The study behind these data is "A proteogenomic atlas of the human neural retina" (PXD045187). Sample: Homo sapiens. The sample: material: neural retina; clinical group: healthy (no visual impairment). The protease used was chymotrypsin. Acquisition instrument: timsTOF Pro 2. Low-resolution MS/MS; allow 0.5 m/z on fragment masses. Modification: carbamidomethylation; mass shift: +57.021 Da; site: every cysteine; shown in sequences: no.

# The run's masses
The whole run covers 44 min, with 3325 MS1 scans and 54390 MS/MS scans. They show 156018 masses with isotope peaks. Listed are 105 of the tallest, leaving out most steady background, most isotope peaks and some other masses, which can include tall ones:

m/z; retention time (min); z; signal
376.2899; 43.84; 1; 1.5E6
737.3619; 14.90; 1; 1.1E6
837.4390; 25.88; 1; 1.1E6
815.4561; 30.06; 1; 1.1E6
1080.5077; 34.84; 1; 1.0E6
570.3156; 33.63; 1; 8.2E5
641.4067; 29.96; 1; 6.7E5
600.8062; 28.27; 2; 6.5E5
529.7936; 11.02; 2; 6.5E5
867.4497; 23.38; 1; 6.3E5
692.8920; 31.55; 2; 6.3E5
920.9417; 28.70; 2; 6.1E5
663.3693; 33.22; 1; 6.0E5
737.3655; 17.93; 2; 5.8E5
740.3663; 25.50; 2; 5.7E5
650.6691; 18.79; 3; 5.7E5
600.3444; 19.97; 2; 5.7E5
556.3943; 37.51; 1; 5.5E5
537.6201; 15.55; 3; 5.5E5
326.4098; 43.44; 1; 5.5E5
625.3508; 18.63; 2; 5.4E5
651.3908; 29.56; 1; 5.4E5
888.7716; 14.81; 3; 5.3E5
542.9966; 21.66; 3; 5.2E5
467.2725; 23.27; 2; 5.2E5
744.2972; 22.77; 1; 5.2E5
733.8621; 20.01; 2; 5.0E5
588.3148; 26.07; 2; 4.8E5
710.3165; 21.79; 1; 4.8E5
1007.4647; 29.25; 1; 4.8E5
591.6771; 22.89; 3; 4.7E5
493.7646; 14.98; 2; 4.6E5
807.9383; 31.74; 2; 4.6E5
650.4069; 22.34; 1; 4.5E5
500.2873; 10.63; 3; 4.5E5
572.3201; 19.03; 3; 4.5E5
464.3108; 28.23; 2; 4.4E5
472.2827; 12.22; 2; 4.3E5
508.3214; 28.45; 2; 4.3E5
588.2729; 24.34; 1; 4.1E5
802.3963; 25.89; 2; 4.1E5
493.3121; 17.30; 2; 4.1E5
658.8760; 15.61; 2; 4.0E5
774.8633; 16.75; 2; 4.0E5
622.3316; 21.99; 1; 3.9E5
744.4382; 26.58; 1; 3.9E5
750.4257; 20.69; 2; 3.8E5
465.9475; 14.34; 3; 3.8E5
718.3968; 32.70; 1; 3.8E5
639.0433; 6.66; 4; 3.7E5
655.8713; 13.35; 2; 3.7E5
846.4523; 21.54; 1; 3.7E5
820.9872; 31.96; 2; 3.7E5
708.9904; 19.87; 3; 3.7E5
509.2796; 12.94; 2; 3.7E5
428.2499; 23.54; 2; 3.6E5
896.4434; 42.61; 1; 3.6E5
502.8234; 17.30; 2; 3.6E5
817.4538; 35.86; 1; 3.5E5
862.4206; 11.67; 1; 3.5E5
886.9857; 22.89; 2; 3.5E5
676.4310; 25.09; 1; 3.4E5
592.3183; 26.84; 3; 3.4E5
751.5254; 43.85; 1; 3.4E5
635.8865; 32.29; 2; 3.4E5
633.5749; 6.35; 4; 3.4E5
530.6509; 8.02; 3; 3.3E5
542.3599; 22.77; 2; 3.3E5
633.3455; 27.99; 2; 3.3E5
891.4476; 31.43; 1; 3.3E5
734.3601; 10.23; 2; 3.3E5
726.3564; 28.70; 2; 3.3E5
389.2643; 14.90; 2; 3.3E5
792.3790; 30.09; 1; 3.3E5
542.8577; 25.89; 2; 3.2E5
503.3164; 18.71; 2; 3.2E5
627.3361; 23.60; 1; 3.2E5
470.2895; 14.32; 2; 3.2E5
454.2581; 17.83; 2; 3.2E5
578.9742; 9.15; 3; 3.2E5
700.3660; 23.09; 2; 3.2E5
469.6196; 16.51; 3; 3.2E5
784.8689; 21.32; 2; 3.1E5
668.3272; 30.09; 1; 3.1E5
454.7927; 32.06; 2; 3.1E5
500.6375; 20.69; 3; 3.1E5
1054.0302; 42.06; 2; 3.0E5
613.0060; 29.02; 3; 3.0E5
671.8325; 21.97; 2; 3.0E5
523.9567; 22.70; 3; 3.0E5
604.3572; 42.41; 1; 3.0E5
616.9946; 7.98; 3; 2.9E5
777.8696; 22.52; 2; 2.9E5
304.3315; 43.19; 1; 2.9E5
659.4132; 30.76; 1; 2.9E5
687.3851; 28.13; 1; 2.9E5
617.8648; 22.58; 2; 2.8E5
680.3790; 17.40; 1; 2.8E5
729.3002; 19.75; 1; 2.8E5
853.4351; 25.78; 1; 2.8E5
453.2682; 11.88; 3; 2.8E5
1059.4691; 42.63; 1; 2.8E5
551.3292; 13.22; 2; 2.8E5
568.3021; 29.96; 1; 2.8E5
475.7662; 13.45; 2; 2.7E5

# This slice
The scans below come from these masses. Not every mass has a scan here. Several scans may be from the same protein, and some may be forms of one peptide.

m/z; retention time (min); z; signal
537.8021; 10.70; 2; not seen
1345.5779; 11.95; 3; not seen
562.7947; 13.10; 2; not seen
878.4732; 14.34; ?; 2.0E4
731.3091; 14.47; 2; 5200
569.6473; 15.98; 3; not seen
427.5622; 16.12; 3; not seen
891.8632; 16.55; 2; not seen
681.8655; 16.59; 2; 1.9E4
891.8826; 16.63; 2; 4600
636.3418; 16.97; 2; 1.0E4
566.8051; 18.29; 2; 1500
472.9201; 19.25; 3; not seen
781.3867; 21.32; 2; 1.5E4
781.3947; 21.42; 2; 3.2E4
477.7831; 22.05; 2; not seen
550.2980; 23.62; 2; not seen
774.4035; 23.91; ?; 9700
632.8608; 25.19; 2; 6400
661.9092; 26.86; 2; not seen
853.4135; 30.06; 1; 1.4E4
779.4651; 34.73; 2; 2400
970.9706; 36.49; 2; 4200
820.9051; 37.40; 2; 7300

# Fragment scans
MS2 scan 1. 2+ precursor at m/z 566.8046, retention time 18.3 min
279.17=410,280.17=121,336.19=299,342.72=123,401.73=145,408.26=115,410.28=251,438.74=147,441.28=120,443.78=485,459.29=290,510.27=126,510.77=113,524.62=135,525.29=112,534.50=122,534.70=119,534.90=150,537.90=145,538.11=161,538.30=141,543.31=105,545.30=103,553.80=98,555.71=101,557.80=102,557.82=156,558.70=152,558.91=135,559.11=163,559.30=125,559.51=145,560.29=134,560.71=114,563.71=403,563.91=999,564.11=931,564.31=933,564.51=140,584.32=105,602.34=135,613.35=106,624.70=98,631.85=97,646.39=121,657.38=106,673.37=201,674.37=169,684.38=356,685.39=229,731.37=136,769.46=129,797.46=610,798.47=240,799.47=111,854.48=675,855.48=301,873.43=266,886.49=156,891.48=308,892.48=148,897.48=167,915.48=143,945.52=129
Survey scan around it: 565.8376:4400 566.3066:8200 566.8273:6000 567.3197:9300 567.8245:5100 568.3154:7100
Marked peaks:
  279.17 y2
  336.19 y3
  674.37 y7
  873.43 y9
  459.29 b5
  613.35 b7
  684.38 b8
  797.46 b9
  854.48 b10
  441.28 b5-H2O
  538.30 b6-H2O
  557.82 prec-H2O(2+)
  798.47 b9 isotope
  855.48 b10 isotope
Sequences that fit:
1. STAKAPGAIGPY, 99%
Protein: 2-iminobutanoate/2-iminopropanoate deaminase (RIDA, P52758)

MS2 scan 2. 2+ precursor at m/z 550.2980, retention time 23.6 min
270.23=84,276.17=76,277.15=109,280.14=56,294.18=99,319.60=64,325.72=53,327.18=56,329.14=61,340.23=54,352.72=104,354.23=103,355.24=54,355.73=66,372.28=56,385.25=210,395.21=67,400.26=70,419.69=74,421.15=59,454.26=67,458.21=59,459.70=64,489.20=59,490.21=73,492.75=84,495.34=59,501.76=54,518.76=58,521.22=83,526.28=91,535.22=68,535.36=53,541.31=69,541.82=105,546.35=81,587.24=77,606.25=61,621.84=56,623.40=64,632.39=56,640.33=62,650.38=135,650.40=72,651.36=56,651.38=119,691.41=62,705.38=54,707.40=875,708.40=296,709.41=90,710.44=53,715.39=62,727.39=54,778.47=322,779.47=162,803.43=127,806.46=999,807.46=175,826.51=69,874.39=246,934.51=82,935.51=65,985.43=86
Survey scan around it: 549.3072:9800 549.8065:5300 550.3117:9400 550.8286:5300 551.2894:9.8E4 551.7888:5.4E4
Marked peaks:
  294.18 y2
  521.22 y5
  715.39 y7
  270.23 b2
  385.25 b3
  650.38 b6
  707.40 b7
  354.23 b7(2+)
  806.46 b8
  934.51 b9
  276.17 y2-H2O
  277.15 y2-NH3
  632.39 b6-H2O
  454.26 a4
  778.47 a8
  541.31 prec-H2O(2+)
  708.40 b7 isotope
  807.46 b8 isotope
Sequences that fit:
1. LRDPPAGVQF, 99%
Protein: Synapse-associated protein 1 (SYAP1, Q96A49)

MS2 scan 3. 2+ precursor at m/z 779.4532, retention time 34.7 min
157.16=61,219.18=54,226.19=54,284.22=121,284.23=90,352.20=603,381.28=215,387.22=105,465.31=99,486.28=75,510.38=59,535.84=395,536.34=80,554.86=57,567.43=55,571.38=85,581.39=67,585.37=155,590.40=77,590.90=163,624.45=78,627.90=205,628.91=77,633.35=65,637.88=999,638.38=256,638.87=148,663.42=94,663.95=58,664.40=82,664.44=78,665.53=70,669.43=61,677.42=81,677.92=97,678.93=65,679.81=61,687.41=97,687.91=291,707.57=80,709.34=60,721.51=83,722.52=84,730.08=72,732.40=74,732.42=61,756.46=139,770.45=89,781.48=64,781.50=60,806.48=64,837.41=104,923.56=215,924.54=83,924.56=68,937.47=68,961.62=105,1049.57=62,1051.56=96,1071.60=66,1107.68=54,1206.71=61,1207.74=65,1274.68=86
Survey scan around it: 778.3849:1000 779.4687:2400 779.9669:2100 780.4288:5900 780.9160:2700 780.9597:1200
Marked peaks:
  352.20 y2
  709.34 y5
  837.41 y6
  1049.57 y8
  1274.68 y10
  637.88 y10(2+)
  687.41 y11(2+)
  284.22 b3
  381.28 b4
  721.51 b7
  1107.68 b10
  1206.71 b11
  677.42 b12(2+)
  961.62 b9-NH3
  157.16 a2
  770.45 prec-H2O(2+)
Sequences that fit:
1. ALVPKLVKEEVFW, 99%
Protein: Synapse-associated protein 1 (SYAP1, Q96A49)

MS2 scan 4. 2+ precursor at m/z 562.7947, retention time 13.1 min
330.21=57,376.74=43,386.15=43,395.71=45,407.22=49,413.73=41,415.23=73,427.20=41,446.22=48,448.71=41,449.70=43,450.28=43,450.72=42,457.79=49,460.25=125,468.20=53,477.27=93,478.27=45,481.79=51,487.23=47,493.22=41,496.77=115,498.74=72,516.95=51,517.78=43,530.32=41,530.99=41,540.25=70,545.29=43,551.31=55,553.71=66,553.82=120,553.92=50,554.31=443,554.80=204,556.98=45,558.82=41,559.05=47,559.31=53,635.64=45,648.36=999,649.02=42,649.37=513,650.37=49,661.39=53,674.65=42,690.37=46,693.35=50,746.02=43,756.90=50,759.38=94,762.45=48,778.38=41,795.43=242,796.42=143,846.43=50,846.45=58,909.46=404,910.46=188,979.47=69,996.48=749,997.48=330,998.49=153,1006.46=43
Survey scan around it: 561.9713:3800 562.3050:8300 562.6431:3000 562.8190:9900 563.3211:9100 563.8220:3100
Marked peaks:
  551.31 y5
  648.36 y6
  795.43 y7
  909.46 y8
  996.48 y9
  330.21 b3
  477.27 b4
  778.38 y7-NH3
  979.47 y9-NH3
  460.25 b4-NH3
  553.82 prec-H2O(2+)
  796.42 y7 isotope
  910.46 y8 isotope
  997.48 y9 isotope
Sequences that fit:
1. KSNFPARAAY, 99%
Protein: 2-iminobutanoate/2-iminopropanoate deaminase (RIDA, P52758)

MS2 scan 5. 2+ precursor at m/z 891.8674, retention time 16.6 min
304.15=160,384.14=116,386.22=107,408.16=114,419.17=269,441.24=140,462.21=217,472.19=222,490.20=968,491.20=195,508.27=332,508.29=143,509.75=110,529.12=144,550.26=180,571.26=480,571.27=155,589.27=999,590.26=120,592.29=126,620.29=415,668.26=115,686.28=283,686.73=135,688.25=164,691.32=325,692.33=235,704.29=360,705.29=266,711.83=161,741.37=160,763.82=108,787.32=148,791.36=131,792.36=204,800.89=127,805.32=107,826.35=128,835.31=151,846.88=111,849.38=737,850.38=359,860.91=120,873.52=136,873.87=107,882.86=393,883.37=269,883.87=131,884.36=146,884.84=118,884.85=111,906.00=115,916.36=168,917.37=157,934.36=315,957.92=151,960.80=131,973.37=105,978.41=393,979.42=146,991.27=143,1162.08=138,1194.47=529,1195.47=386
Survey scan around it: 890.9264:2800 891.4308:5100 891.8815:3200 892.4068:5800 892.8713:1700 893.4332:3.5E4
Marked peaks:
  620.29 y5
  691.32 y6
  792.36 y7
  849.38 y8
  978.41 y9
  1194.47 y11
  304.15 b3
  419.17 b4
  490.20 b5
  589.27 b6
  704.29 b7
  805.32 b8
  934.36 b9
  991.27 b10
  472.19 b5-H2O
  571.26 b6-H2O
  686.28 b7-H2O
  787.32 b8-H2O
  916.36 b9-H2O
  973.37 b10-H2O
  462.21 a5
  882.86 prec-H2O(2+)
  491.20 b5 isotope
  590.26 b6 isotope
  850.38 y8 isotope
  979.42 y9 isotope
  1195.47 y11 isotope
Sequences that fit:
1. TSDDAVDTEGTAAETHY, 99%
Protein: Upstream stimulatory factor 1 (USF1, P22415)

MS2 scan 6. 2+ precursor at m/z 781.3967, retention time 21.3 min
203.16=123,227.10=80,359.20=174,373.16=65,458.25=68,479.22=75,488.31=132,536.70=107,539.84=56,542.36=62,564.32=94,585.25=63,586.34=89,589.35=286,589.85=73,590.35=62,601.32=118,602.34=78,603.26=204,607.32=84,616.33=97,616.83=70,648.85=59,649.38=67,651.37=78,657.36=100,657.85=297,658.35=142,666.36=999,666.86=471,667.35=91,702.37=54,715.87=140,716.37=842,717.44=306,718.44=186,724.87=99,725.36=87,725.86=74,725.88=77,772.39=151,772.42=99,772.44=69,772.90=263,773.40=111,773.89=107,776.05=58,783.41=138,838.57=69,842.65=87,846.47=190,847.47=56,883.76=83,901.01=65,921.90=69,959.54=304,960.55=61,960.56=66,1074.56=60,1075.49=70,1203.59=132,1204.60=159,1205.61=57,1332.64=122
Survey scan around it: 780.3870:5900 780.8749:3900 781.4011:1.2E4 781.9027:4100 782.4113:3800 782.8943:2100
Marked peaks:
  589.35 y5
  717.44 y6
  846.47 y7
  959.54 y8
  1203.59 y10
  666.36 y11(2+)
  359.20 b3
  603.26 b5
  716.37 b6
  651.37 b11(2+)
  657.36 y11-H2O(2+)
  585.25 b5-H2O
  586.34 b5-NH3
  203.16 a2
  488.31 y4 or b4
  715.87 y12(2+) or b12(2+)
  772.39 prec-H2O(2+)
  718.44 y6 isotope
  847.47 y7 isotope
  960.55 y8 isotope
Sequences that fit:
1. MVQEDLEKTRAEL, 99%
Protein: Moesin (MSN, P26038)

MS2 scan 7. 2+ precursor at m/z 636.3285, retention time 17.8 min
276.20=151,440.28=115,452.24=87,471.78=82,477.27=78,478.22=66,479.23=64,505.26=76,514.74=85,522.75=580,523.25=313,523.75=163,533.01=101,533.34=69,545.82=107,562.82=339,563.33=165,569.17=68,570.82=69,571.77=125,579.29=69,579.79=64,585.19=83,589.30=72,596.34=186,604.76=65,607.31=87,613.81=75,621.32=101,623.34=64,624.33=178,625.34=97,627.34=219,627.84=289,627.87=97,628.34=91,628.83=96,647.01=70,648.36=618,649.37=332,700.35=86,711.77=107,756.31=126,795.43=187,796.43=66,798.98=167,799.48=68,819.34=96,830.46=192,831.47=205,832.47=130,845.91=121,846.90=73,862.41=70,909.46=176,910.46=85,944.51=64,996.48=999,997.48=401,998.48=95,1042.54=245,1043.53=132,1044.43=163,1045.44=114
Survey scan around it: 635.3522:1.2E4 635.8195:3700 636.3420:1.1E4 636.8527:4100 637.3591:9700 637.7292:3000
Against scan 4, this peptide measures about 147.07 Da heavier. The peaks in common include scan 4's y6, y7, y8 and y9. Shifted by that mass: that scan's b3 to 477.27 (b4 here), b4 to 624.33 (b5 here).
Marked peaks:
  648.36 y6
  795.43 y7
  909.46 y8
  996.48 y9
  562.82 y10(2+)
  276.20 b2
  477.27 b4
  624.33 b5
  533.34 y5-H2O
  607.31 b5-NH3
  596.34 a5
  627.34 prec-H2O(2+)
  649.37 y6 isotope
  796.43 y7 isotope
  910.46 y8 isotope
  997.48 y9 isotope
Sequences that fit:
1. FKSNFPARAAY, 99%
Protein: 2-iminobutanoate/2-iminopropanoate deaminase (RIDA, P52758)

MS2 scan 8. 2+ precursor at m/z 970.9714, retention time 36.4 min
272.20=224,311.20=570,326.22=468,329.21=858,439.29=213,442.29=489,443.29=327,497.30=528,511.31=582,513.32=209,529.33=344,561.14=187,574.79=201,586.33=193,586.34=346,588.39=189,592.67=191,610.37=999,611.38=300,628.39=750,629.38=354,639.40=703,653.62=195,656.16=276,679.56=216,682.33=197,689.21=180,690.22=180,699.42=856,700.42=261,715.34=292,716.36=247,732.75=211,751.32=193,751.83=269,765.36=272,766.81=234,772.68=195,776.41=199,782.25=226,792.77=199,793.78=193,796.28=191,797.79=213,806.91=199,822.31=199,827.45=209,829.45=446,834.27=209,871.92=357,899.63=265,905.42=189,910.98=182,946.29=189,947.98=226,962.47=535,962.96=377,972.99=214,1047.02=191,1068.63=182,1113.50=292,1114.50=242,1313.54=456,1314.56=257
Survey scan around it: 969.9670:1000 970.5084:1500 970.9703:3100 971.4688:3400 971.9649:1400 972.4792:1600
Marked peaks:
  326.22 y3
  439.29 y4
  639.40 y6
  1113.50 y10
  1313.54 y12
  806.91 y15(2+)
  329.21 b3
  442.29 b4
  529.33 b5
  628.39 b6
  699.42 b7
  311.20 b3-H2O
  511.31 b5-H2O
  610.37 b6-H2O
  682.33 b7-NH3
  905.42 b17(2+) or y17-H2O(2+)
  962.47 prec-H2O(2+)
  962.96 prec-NH3(2+)
  629.38 b6 isotope
  700.42 b7 isotope
  1114.50 y10 isotope
  1314.56 y12 isotope
Sequences that fit:
1. ISQISVAEDDDESLLGHL, 99%
Protein: Adenosine 5'-monophosphoramidase HINT1 (HINT1, P49773)

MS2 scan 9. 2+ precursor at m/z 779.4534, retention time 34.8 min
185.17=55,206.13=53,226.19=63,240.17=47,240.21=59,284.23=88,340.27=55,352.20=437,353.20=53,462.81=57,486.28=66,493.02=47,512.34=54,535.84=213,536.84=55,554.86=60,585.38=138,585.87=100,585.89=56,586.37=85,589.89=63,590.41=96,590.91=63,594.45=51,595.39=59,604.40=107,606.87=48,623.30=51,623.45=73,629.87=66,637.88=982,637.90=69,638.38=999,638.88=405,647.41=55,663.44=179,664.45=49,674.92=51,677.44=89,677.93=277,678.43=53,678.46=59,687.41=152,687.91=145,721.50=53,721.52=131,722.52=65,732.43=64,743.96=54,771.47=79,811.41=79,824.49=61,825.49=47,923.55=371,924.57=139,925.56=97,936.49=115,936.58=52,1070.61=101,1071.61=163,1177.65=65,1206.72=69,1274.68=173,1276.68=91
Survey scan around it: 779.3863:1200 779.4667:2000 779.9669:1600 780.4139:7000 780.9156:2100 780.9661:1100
Same precursor as scan 3 and at about the same time. Recurring here: that scan's b3, b7, b11, b12(2+), y2, y10, y10(2+) and y11(2+).
Marked peaks:
  352.20 y2
  936.49 y7
  1177.65 y9
  1274.68 y10
  637.88 y10(2+)
  687.41 y11(2+)
  743.96 y12(2+)
  185.17 b2
  284.23 b3
  721.52 b7
  1206.72 b11
  677.44 b12(2+)
  604.40 b6-H2O
  594.45 a6
  722.52 b7 isotope
Sequences that fit:
1. ALVPKLVKEEVFW, 99%
Protein: Synapse-associated protein 1 (SYAP1, Q96A49)

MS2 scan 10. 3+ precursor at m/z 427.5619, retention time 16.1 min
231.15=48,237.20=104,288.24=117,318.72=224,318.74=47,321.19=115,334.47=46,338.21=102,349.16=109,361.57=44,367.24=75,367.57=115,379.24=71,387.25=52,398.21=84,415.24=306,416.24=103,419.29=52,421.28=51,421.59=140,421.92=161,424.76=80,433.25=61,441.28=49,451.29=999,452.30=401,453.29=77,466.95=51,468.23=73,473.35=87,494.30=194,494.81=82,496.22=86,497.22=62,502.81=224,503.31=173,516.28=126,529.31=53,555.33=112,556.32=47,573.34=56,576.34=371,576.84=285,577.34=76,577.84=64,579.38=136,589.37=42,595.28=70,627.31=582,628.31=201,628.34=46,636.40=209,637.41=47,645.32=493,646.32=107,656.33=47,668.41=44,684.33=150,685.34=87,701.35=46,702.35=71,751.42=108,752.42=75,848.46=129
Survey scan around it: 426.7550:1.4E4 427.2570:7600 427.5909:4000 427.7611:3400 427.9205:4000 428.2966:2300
Marked peaks:
  338.21 y2
  451.29 y3
  579.38 y4
  636.40 y5
  318.72 y5(2+)
  751.42 y6
  848.46 y7
  424.76 y7(2+)
  502.81 y8(2+)
  576.34 y9(2+)
  645.32 b5
  702.35 b6
  321.19 y2-NH3
  415.24 b3-H2O
  627.31 b5-H2O
  684.33 b6-H2O
  421.92 prec-H2O(3+)
  452.30 y3 isotope
  628.31 b5-H2O isotope
  637.41 y5 isotope
  646.32 b5 isotope
  685.34 b6-H2O isotope
Sequences that fit:
1. EFRPDGKLRY, 99%
Protein: Protein mago nashi homolog 2 (MAGOHB, Q96A72) (or a close relative)

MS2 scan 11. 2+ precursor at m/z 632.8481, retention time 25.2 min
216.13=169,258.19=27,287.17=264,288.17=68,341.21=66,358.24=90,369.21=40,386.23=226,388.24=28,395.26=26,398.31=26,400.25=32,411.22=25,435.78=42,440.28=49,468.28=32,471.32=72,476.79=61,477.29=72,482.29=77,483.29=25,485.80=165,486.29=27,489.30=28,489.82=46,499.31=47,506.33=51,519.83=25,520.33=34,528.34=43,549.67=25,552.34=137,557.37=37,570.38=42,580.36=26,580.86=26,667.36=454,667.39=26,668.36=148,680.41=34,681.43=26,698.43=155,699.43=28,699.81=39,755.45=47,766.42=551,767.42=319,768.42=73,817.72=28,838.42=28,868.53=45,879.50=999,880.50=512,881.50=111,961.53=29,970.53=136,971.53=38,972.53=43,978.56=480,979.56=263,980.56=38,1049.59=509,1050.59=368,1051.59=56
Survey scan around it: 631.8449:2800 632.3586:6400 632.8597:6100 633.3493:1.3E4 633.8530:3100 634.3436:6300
Marked peaks:
  552.34 y4
  667.36 y5
  766.42 y6
  879.50 y7
  440.28 y7(2+)
  978.56 y8
  489.82 y8(2+)
  1049.59 y9
  216.13 b2
  287.17 b3
  386.23 b4
  499.31 b5
  970.53 b9
  485.80 b9(2+)
  961.53 y8-NH3
  369.21 b4-NH3
  482.29 b5-NH3
  580.36 b6-H2O
  358.24 a4
  471.32 a5
  570.38 a6
  483.29 b5-NH3 isotope
  767.42 y6 isotope
  880.50 y7 isotope
  971.53 b9 isotope
  979.56 y8 isotope
  1050.59 y9 isotope
Sequences that fit:
1. SQAVLVDRTIY, 99%
Protein: 2-iminobutanoate/2-iminopropanoate deaminase (RIDA, P52758)

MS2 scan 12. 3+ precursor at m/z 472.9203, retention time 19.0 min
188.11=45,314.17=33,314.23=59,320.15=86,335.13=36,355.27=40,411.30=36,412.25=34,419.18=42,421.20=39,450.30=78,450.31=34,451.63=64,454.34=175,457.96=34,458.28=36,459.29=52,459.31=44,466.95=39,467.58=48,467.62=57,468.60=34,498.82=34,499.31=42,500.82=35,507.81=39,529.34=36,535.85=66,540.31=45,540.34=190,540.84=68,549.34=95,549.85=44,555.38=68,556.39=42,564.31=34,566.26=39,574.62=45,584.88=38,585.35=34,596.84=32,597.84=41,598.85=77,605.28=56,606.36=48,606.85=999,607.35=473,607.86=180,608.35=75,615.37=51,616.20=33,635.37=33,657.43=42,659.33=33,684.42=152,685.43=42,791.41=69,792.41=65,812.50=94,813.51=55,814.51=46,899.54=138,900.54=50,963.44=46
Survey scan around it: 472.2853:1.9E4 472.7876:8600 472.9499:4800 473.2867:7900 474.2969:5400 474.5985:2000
Marked peaks:
  320.15 y2
  421.20 y3
  605.28 y5
  963.44 y8
  659.33 y11(2+)
  355.27 b3
  454.34 b4
  555.38 b5
  684.42 b6
  812.50 b7
  899.54 b8
  450.30 b8(2+)
  498.82 b9(2+)
  549.34 b10(2+)
  606.85 b11(2+)
  540.34 b10-H2O(2+)
  685.43 b6 isotope
  813.51 b7 isotope
  900.54 b8 isotope
Sequences that fit:
1. VRVVTEKSPTDW, 99%
Protein: Drebrin-like protein (DBNL, Q9UJU6)

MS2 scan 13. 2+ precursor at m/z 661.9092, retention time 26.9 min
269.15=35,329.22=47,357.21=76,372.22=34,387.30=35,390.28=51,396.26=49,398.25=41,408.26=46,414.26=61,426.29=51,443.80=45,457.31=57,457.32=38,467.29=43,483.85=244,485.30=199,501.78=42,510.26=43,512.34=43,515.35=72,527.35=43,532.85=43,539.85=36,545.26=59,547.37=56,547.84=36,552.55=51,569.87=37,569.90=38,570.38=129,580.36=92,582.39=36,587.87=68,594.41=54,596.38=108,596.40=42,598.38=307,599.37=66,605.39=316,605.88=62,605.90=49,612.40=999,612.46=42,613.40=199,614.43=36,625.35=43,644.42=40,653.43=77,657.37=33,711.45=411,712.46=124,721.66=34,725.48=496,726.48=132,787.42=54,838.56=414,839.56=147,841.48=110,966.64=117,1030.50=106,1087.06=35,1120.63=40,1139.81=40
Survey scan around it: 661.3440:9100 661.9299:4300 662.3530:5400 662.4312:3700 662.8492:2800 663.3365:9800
Marked peaks:
  387.30 y3
  515.35 y4
  612.40 y5
  725.48 y6
  838.56 y7
  966.64 y8
  483.85 y8(2+)
  569.90 y10(2+)
  605.39 y11(2+)
  357.21 b4
  485.30 b5
  598.38 b6
  711.45 b7
  594.41 y5-H2O
  1120.63 y10-H2O
  467.29 b5-H2O
  580.36 b6-H2O
  329.22 a4
  457.31 a5
  596.38 b11(2+) or y11-H2O(2+)
  599.37 b6 isotope
  712.46 b7 isotope
  726.48 y6 isotope
  839.56 y7 isotope
Sequences that fit:
1. LAGDKLLPQRVL, 99%
Protein: Moesin (MSN, P26038)

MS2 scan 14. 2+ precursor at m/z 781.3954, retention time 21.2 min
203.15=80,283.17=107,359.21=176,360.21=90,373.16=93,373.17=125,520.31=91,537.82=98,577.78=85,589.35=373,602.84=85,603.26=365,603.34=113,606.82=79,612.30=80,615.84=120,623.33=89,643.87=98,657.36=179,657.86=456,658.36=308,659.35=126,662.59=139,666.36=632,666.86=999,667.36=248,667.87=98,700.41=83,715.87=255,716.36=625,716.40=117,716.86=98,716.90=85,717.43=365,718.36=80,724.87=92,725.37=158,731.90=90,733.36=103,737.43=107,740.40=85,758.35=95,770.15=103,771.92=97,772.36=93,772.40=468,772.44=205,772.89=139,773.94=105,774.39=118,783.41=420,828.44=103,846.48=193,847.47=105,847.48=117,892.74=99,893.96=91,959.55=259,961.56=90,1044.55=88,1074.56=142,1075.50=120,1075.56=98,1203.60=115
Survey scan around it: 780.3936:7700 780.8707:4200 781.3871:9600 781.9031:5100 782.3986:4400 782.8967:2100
Same precursor as scan 6 and at about the same time. The peaks in common include scan 6's b5, b6, y5, y6, y7, y8, y10 and y11(2+).
Marked peaks:
  589.35 y5
  717.43 y6
  846.48 y7
  959.55 y8
  1203.60 y10
  666.36 y11(2+)
  359.21 b3
  603.26 b5
  716.36 b6
  700.41 y6-NH3
  606.82 b10-H2O(2+)
  203.15 a2
  537.82 y9(2+) or b9(2+)
  715.87 y12(2+) or b12(2+)
  828.44 y7-H2O or b7-NH3
  1074.56 y9 or b9
  772.40 prec-H2O(2+)
  718.36 y6 isotope
  847.47 y7 isotope
Sequences that fit:
1. MVQEDLEKTRAEL, 99%
Protein: Moesin (MSN, P26038)

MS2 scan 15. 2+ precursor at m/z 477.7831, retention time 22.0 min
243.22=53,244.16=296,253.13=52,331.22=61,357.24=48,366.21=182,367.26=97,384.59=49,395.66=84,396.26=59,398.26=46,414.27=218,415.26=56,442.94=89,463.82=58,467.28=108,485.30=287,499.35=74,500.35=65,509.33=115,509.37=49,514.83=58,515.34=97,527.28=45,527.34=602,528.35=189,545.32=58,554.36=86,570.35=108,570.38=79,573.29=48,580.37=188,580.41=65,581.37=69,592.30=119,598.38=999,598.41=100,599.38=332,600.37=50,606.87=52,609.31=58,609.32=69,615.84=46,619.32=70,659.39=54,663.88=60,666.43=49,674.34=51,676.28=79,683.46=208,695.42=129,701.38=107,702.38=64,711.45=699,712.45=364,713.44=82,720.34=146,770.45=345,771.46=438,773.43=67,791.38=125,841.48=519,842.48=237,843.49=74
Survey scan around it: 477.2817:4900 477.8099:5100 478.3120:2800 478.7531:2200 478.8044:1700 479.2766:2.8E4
Relative to scan 13, the neutral mass is about 368.25 Da lighter. Shared peaks include that scan's b5 and b7. Moved by the same mass: that scan's y5 to 244.16 (y2 here), y8 to 598.38 (y5 here).
Marked peaks:
  244.16 y2
  598.38 y5
  713.44 y6
  770.45 y7
  841.48 y8
  485.30 b5
  711.45 b7
  695.42 y6-H2O
  467.28 b5-H2O
  580.37 b6-H2O
  570.35 a6
  683.46 a7
  712.45 b7 isotope
  842.48 y8 isotope
Sequences that fit:
1. LAGDKLLPQ, 95%
Protein: Moesin (MSN, P26038)

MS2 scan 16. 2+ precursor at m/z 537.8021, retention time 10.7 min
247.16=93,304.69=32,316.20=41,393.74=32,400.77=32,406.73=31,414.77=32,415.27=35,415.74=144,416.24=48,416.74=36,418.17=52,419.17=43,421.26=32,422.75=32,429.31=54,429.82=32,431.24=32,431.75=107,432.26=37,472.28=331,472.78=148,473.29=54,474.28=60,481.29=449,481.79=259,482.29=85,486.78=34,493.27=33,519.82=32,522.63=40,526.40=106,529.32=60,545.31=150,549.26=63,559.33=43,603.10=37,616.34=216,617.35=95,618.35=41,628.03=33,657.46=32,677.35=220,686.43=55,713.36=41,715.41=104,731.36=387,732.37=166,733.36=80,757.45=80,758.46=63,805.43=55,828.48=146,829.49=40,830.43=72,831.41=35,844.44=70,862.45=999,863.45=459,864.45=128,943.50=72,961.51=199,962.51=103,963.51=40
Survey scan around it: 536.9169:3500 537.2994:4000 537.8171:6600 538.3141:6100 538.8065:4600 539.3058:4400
Marked peaks:
  247.16 y2
  549.26 y5
  677.35 y6
  805.43 y7
  862.45 y8
  431.75 y8(2+)
  961.51 y9
  481.29 y9(2+)
  526.40 b5
  686.43 b6
  757.45 b7
  828.48 b8
  844.44 y8-H2O
  472.28 b9(2+) or y9-H2O(2+)
  829.49 b8 isotope
  863.45 y8 isotope
  962.51 y9 isotope
Sequences that fit:
1. IVGKKCAADL, 99%
Protein: Adenosine 5'-monophosphoramidase HINT1 (HINT1, P49773)

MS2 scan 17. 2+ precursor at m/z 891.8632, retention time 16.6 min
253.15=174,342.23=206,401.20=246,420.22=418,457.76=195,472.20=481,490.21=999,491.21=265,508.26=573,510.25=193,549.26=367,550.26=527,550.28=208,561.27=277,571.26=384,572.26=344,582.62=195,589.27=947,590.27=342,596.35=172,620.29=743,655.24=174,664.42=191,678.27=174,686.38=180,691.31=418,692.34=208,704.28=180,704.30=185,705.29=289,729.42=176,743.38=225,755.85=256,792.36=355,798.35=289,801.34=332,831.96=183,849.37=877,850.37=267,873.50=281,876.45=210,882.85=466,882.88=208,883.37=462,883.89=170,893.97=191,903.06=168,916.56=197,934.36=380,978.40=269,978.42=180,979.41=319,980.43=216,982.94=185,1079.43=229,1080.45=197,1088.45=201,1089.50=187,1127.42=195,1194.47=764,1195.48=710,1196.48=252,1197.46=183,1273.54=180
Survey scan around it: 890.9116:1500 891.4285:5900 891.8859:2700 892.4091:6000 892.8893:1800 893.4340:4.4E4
The same precursor as scan 5 and at about the same time. The peaks in common include scan 5's b7, b9, y5, y6, y7, y8, y9 and y11.
Marked peaks:
  420.22 y3
  549.26 y4
  620.29 y5
  691.31 y6
  792.36 y7
  849.37 y8
  978.40 y9
  1079.43 y10
  1194.47 y11
  490.21 b5
  589.27 b6
  704.30 b7
  934.36 b9
  801.34 b16(2+)
  401.20 b4-H2O
  472.20 b5-H2O
  571.26 b6-H2O
  561.27 a6
  882.85 prec-H2O(2+)
  491.21 b5 isotope
  590.27 b6 isotope
  692.34 y6 isotope
  850.37 y8 isotope
  1080.45 y10 isotope
  1195.48 y11 isotope
Sequences that fit:
1. TSDDAVDTEGTAAETHY, 99%
Protein: Upstream stimulatory factor 1 (USF1, P22415)

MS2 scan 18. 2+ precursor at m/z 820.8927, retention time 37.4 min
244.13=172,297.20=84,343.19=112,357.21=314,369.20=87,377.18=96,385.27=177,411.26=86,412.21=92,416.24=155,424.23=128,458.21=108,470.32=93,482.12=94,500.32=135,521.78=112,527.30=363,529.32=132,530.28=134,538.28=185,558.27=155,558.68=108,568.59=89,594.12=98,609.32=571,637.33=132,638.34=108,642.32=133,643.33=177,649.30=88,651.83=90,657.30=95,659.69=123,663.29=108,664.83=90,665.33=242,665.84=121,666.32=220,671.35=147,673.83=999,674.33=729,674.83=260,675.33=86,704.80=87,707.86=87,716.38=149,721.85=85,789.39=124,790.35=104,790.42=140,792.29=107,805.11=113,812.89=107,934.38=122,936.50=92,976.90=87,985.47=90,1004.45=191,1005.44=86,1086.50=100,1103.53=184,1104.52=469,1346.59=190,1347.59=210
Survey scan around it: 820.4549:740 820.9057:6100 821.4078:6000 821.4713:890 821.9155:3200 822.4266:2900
Marked peaks:
  424.23 y3
  538.28 y4
  637.33 y5
  527.30 b5
  642.32 b6
  789.39 b7
  1004.45 b9
  1103.53 b10
  1346.59 b12
  1086.50 b10-NH3
  385.27 a4
  1005.44 b9 isotope
Sequences that fit:
1. LADINDFNTVNEIY, 90%
Protein: 2-iminobutanoate/2-iminopropanoate deaminase (RIDA, P52758)

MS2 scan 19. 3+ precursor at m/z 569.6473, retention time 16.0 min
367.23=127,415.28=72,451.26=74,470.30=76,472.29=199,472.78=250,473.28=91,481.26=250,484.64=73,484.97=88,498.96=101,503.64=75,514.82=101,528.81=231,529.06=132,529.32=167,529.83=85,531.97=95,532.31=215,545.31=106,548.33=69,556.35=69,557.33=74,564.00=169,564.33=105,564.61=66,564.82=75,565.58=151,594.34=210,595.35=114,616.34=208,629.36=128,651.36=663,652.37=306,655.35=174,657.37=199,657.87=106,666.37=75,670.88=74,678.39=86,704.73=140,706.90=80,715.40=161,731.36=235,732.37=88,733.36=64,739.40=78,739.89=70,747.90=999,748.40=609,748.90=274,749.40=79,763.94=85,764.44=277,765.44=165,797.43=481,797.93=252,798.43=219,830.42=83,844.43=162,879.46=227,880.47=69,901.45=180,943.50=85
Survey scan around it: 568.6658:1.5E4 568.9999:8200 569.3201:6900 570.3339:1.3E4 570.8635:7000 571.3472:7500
Against scan 16, the neutral mass is about 632.33 Da heavier. Shifted by that mass, divided by the ion's charge: that scan's y2 to 879.46 (y8 here), y8(2+) to 747.90 (y14(2+) here), y9(2+) to 797.43 (y15(2+) here).
Marked peaks:
  367.23 y3
  481.26 y4
  594.34 y5
  651.36 y6
  764.44 y7
  879.46 y8
  655.35 y12(2+)
  747.90 y14(2+)
  797.43 y15(2+)
  943.50 b9
  472.29 b9(2+)
  528.81 b10(2+)
  557.33 b11(2+)
  670.88 b13(2+)
  548.33 b11-H2O(2+)
  564.00 prec-H2O(3+)
  652.37 y6 isotope
  765.44 y7 isotope
  880.47 y8 isotope
Sequences that fit:
1. IVGKKCAADLGLNKGY, 99%
Protein: Adenosine 5'-monophosphoramidase HINT1 (HINT1, P49773)

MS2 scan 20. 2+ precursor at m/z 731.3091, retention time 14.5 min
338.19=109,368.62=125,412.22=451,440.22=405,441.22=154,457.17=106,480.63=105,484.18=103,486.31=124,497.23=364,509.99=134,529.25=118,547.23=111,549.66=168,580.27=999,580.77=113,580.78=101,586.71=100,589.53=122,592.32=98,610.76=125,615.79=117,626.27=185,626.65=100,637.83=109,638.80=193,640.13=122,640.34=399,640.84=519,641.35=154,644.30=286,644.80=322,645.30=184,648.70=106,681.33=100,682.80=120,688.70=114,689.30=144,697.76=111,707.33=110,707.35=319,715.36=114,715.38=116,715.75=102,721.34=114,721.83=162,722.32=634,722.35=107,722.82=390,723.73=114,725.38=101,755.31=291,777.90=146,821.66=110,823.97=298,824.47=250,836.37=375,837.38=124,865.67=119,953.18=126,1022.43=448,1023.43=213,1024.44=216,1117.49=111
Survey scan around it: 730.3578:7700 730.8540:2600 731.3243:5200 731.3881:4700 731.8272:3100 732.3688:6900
Marked peaks:
  707.35 y6
  836.37 y7
  1022.43 y9
  580.27 y10(2+)
  615.79 y11(2+)
  644.30 y12(2+)
  440.22 b5
  497.23 b6
  626.27 b7
  755.31 b8
  689.30 y6-H2O
  412.22 a5
  722.32 prec-H2O(2+)
  441.22 b5 isotope
  837.38 y7 isotope
  1023.43 y9 isotope
Sequences that fit:
1. SSGAHGEEGSARMW, 99%
Protein: Cytochrome c oxidase subunit 6A1, mitochondrial (COX6A1, P12074)

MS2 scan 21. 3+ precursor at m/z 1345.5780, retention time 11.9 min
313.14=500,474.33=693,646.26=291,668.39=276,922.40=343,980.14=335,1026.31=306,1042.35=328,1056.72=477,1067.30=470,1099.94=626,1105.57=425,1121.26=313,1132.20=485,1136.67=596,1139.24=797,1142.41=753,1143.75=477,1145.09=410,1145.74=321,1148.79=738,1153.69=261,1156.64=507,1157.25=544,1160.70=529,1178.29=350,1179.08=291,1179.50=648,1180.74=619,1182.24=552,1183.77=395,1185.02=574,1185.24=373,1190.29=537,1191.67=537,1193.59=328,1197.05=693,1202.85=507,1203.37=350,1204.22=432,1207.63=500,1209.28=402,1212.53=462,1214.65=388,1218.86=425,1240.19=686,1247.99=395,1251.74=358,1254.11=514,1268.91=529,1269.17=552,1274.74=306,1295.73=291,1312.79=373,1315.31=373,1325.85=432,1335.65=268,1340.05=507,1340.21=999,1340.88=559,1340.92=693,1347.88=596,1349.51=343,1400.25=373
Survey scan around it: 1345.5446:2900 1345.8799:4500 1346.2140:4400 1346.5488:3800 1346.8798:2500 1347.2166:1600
Marked peaks: no ion series assigned
Sequences that fit: no reliable match

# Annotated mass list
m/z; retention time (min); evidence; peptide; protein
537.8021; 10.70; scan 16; IVGKKCAADL; HINT1
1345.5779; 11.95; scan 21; unassigned; -
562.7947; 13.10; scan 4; KSNFPARAAY; RIDA
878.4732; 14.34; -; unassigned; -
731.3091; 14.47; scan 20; SSGAHGEEGSARMW; COX6A1
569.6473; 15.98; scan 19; IVGKKCAADLGLNKGY; HINT1
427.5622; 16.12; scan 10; EFRPDGKLRY; MAGOHB (or a close relative)
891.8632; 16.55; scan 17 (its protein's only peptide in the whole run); TSDDAVDTEGTAAETHY; USF1 (rests on one peptide)
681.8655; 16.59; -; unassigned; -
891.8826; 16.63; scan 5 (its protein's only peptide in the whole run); TSDDAVDTEGTAAETHY; USF1 (rests on one peptide)
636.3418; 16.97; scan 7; FKSNFPARAAY; RIDA
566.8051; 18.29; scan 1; STAKAPGAIGPY; RIDA
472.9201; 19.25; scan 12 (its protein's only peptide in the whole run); VRVVTEKSPTDW; DBNL (rests on one peptide)
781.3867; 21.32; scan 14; MVQEDLEKTRAEL; MSN
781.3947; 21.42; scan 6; MVQEDLEKTRAEL; MSN
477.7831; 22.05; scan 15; LAGDKLLPQ; MSN
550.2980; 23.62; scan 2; LRDPPAGVQF; SYAP1
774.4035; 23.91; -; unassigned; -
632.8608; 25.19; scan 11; SQAVLVDRTIY; RIDA
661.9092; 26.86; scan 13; LAGDKLLPQRVL; MSN
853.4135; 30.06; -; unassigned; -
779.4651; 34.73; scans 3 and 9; ALVPKLVKEEVFW; SYAP1
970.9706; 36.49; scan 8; ISQISVAEDDDESLLGHL; HINT1
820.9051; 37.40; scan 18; LADINDFNTVNEIY; RIDA

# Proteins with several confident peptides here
- Scans 1, 4, 7, 11 and 18: 5 peptides of 2-iminobutanoate/2-iminopropanoate deaminase (RIDA, P52758). These scans cover residues 10-32, 83-96 and 100-110 of its 137 residues.
- Scans 2, 3 and 9: 2 peptides of Synapse-associated protein 1 (SYAP1, Q96A49). These scans cover residues 151-160 and 187-199 of its 352 residues.
- Scans 6, 13, 14 and 15: 3 peptides of Moesin (MSN, P26038). These scans cover residues 147-158 and 451-463 of its 577 residues.
- Scans 8, 16 and 19: 3 peptides of Adenosine 5'-monophosphoramidase HINT1 (HINT1, P49773). These scans cover residues 60-77 and 79-94 of its 126 residues.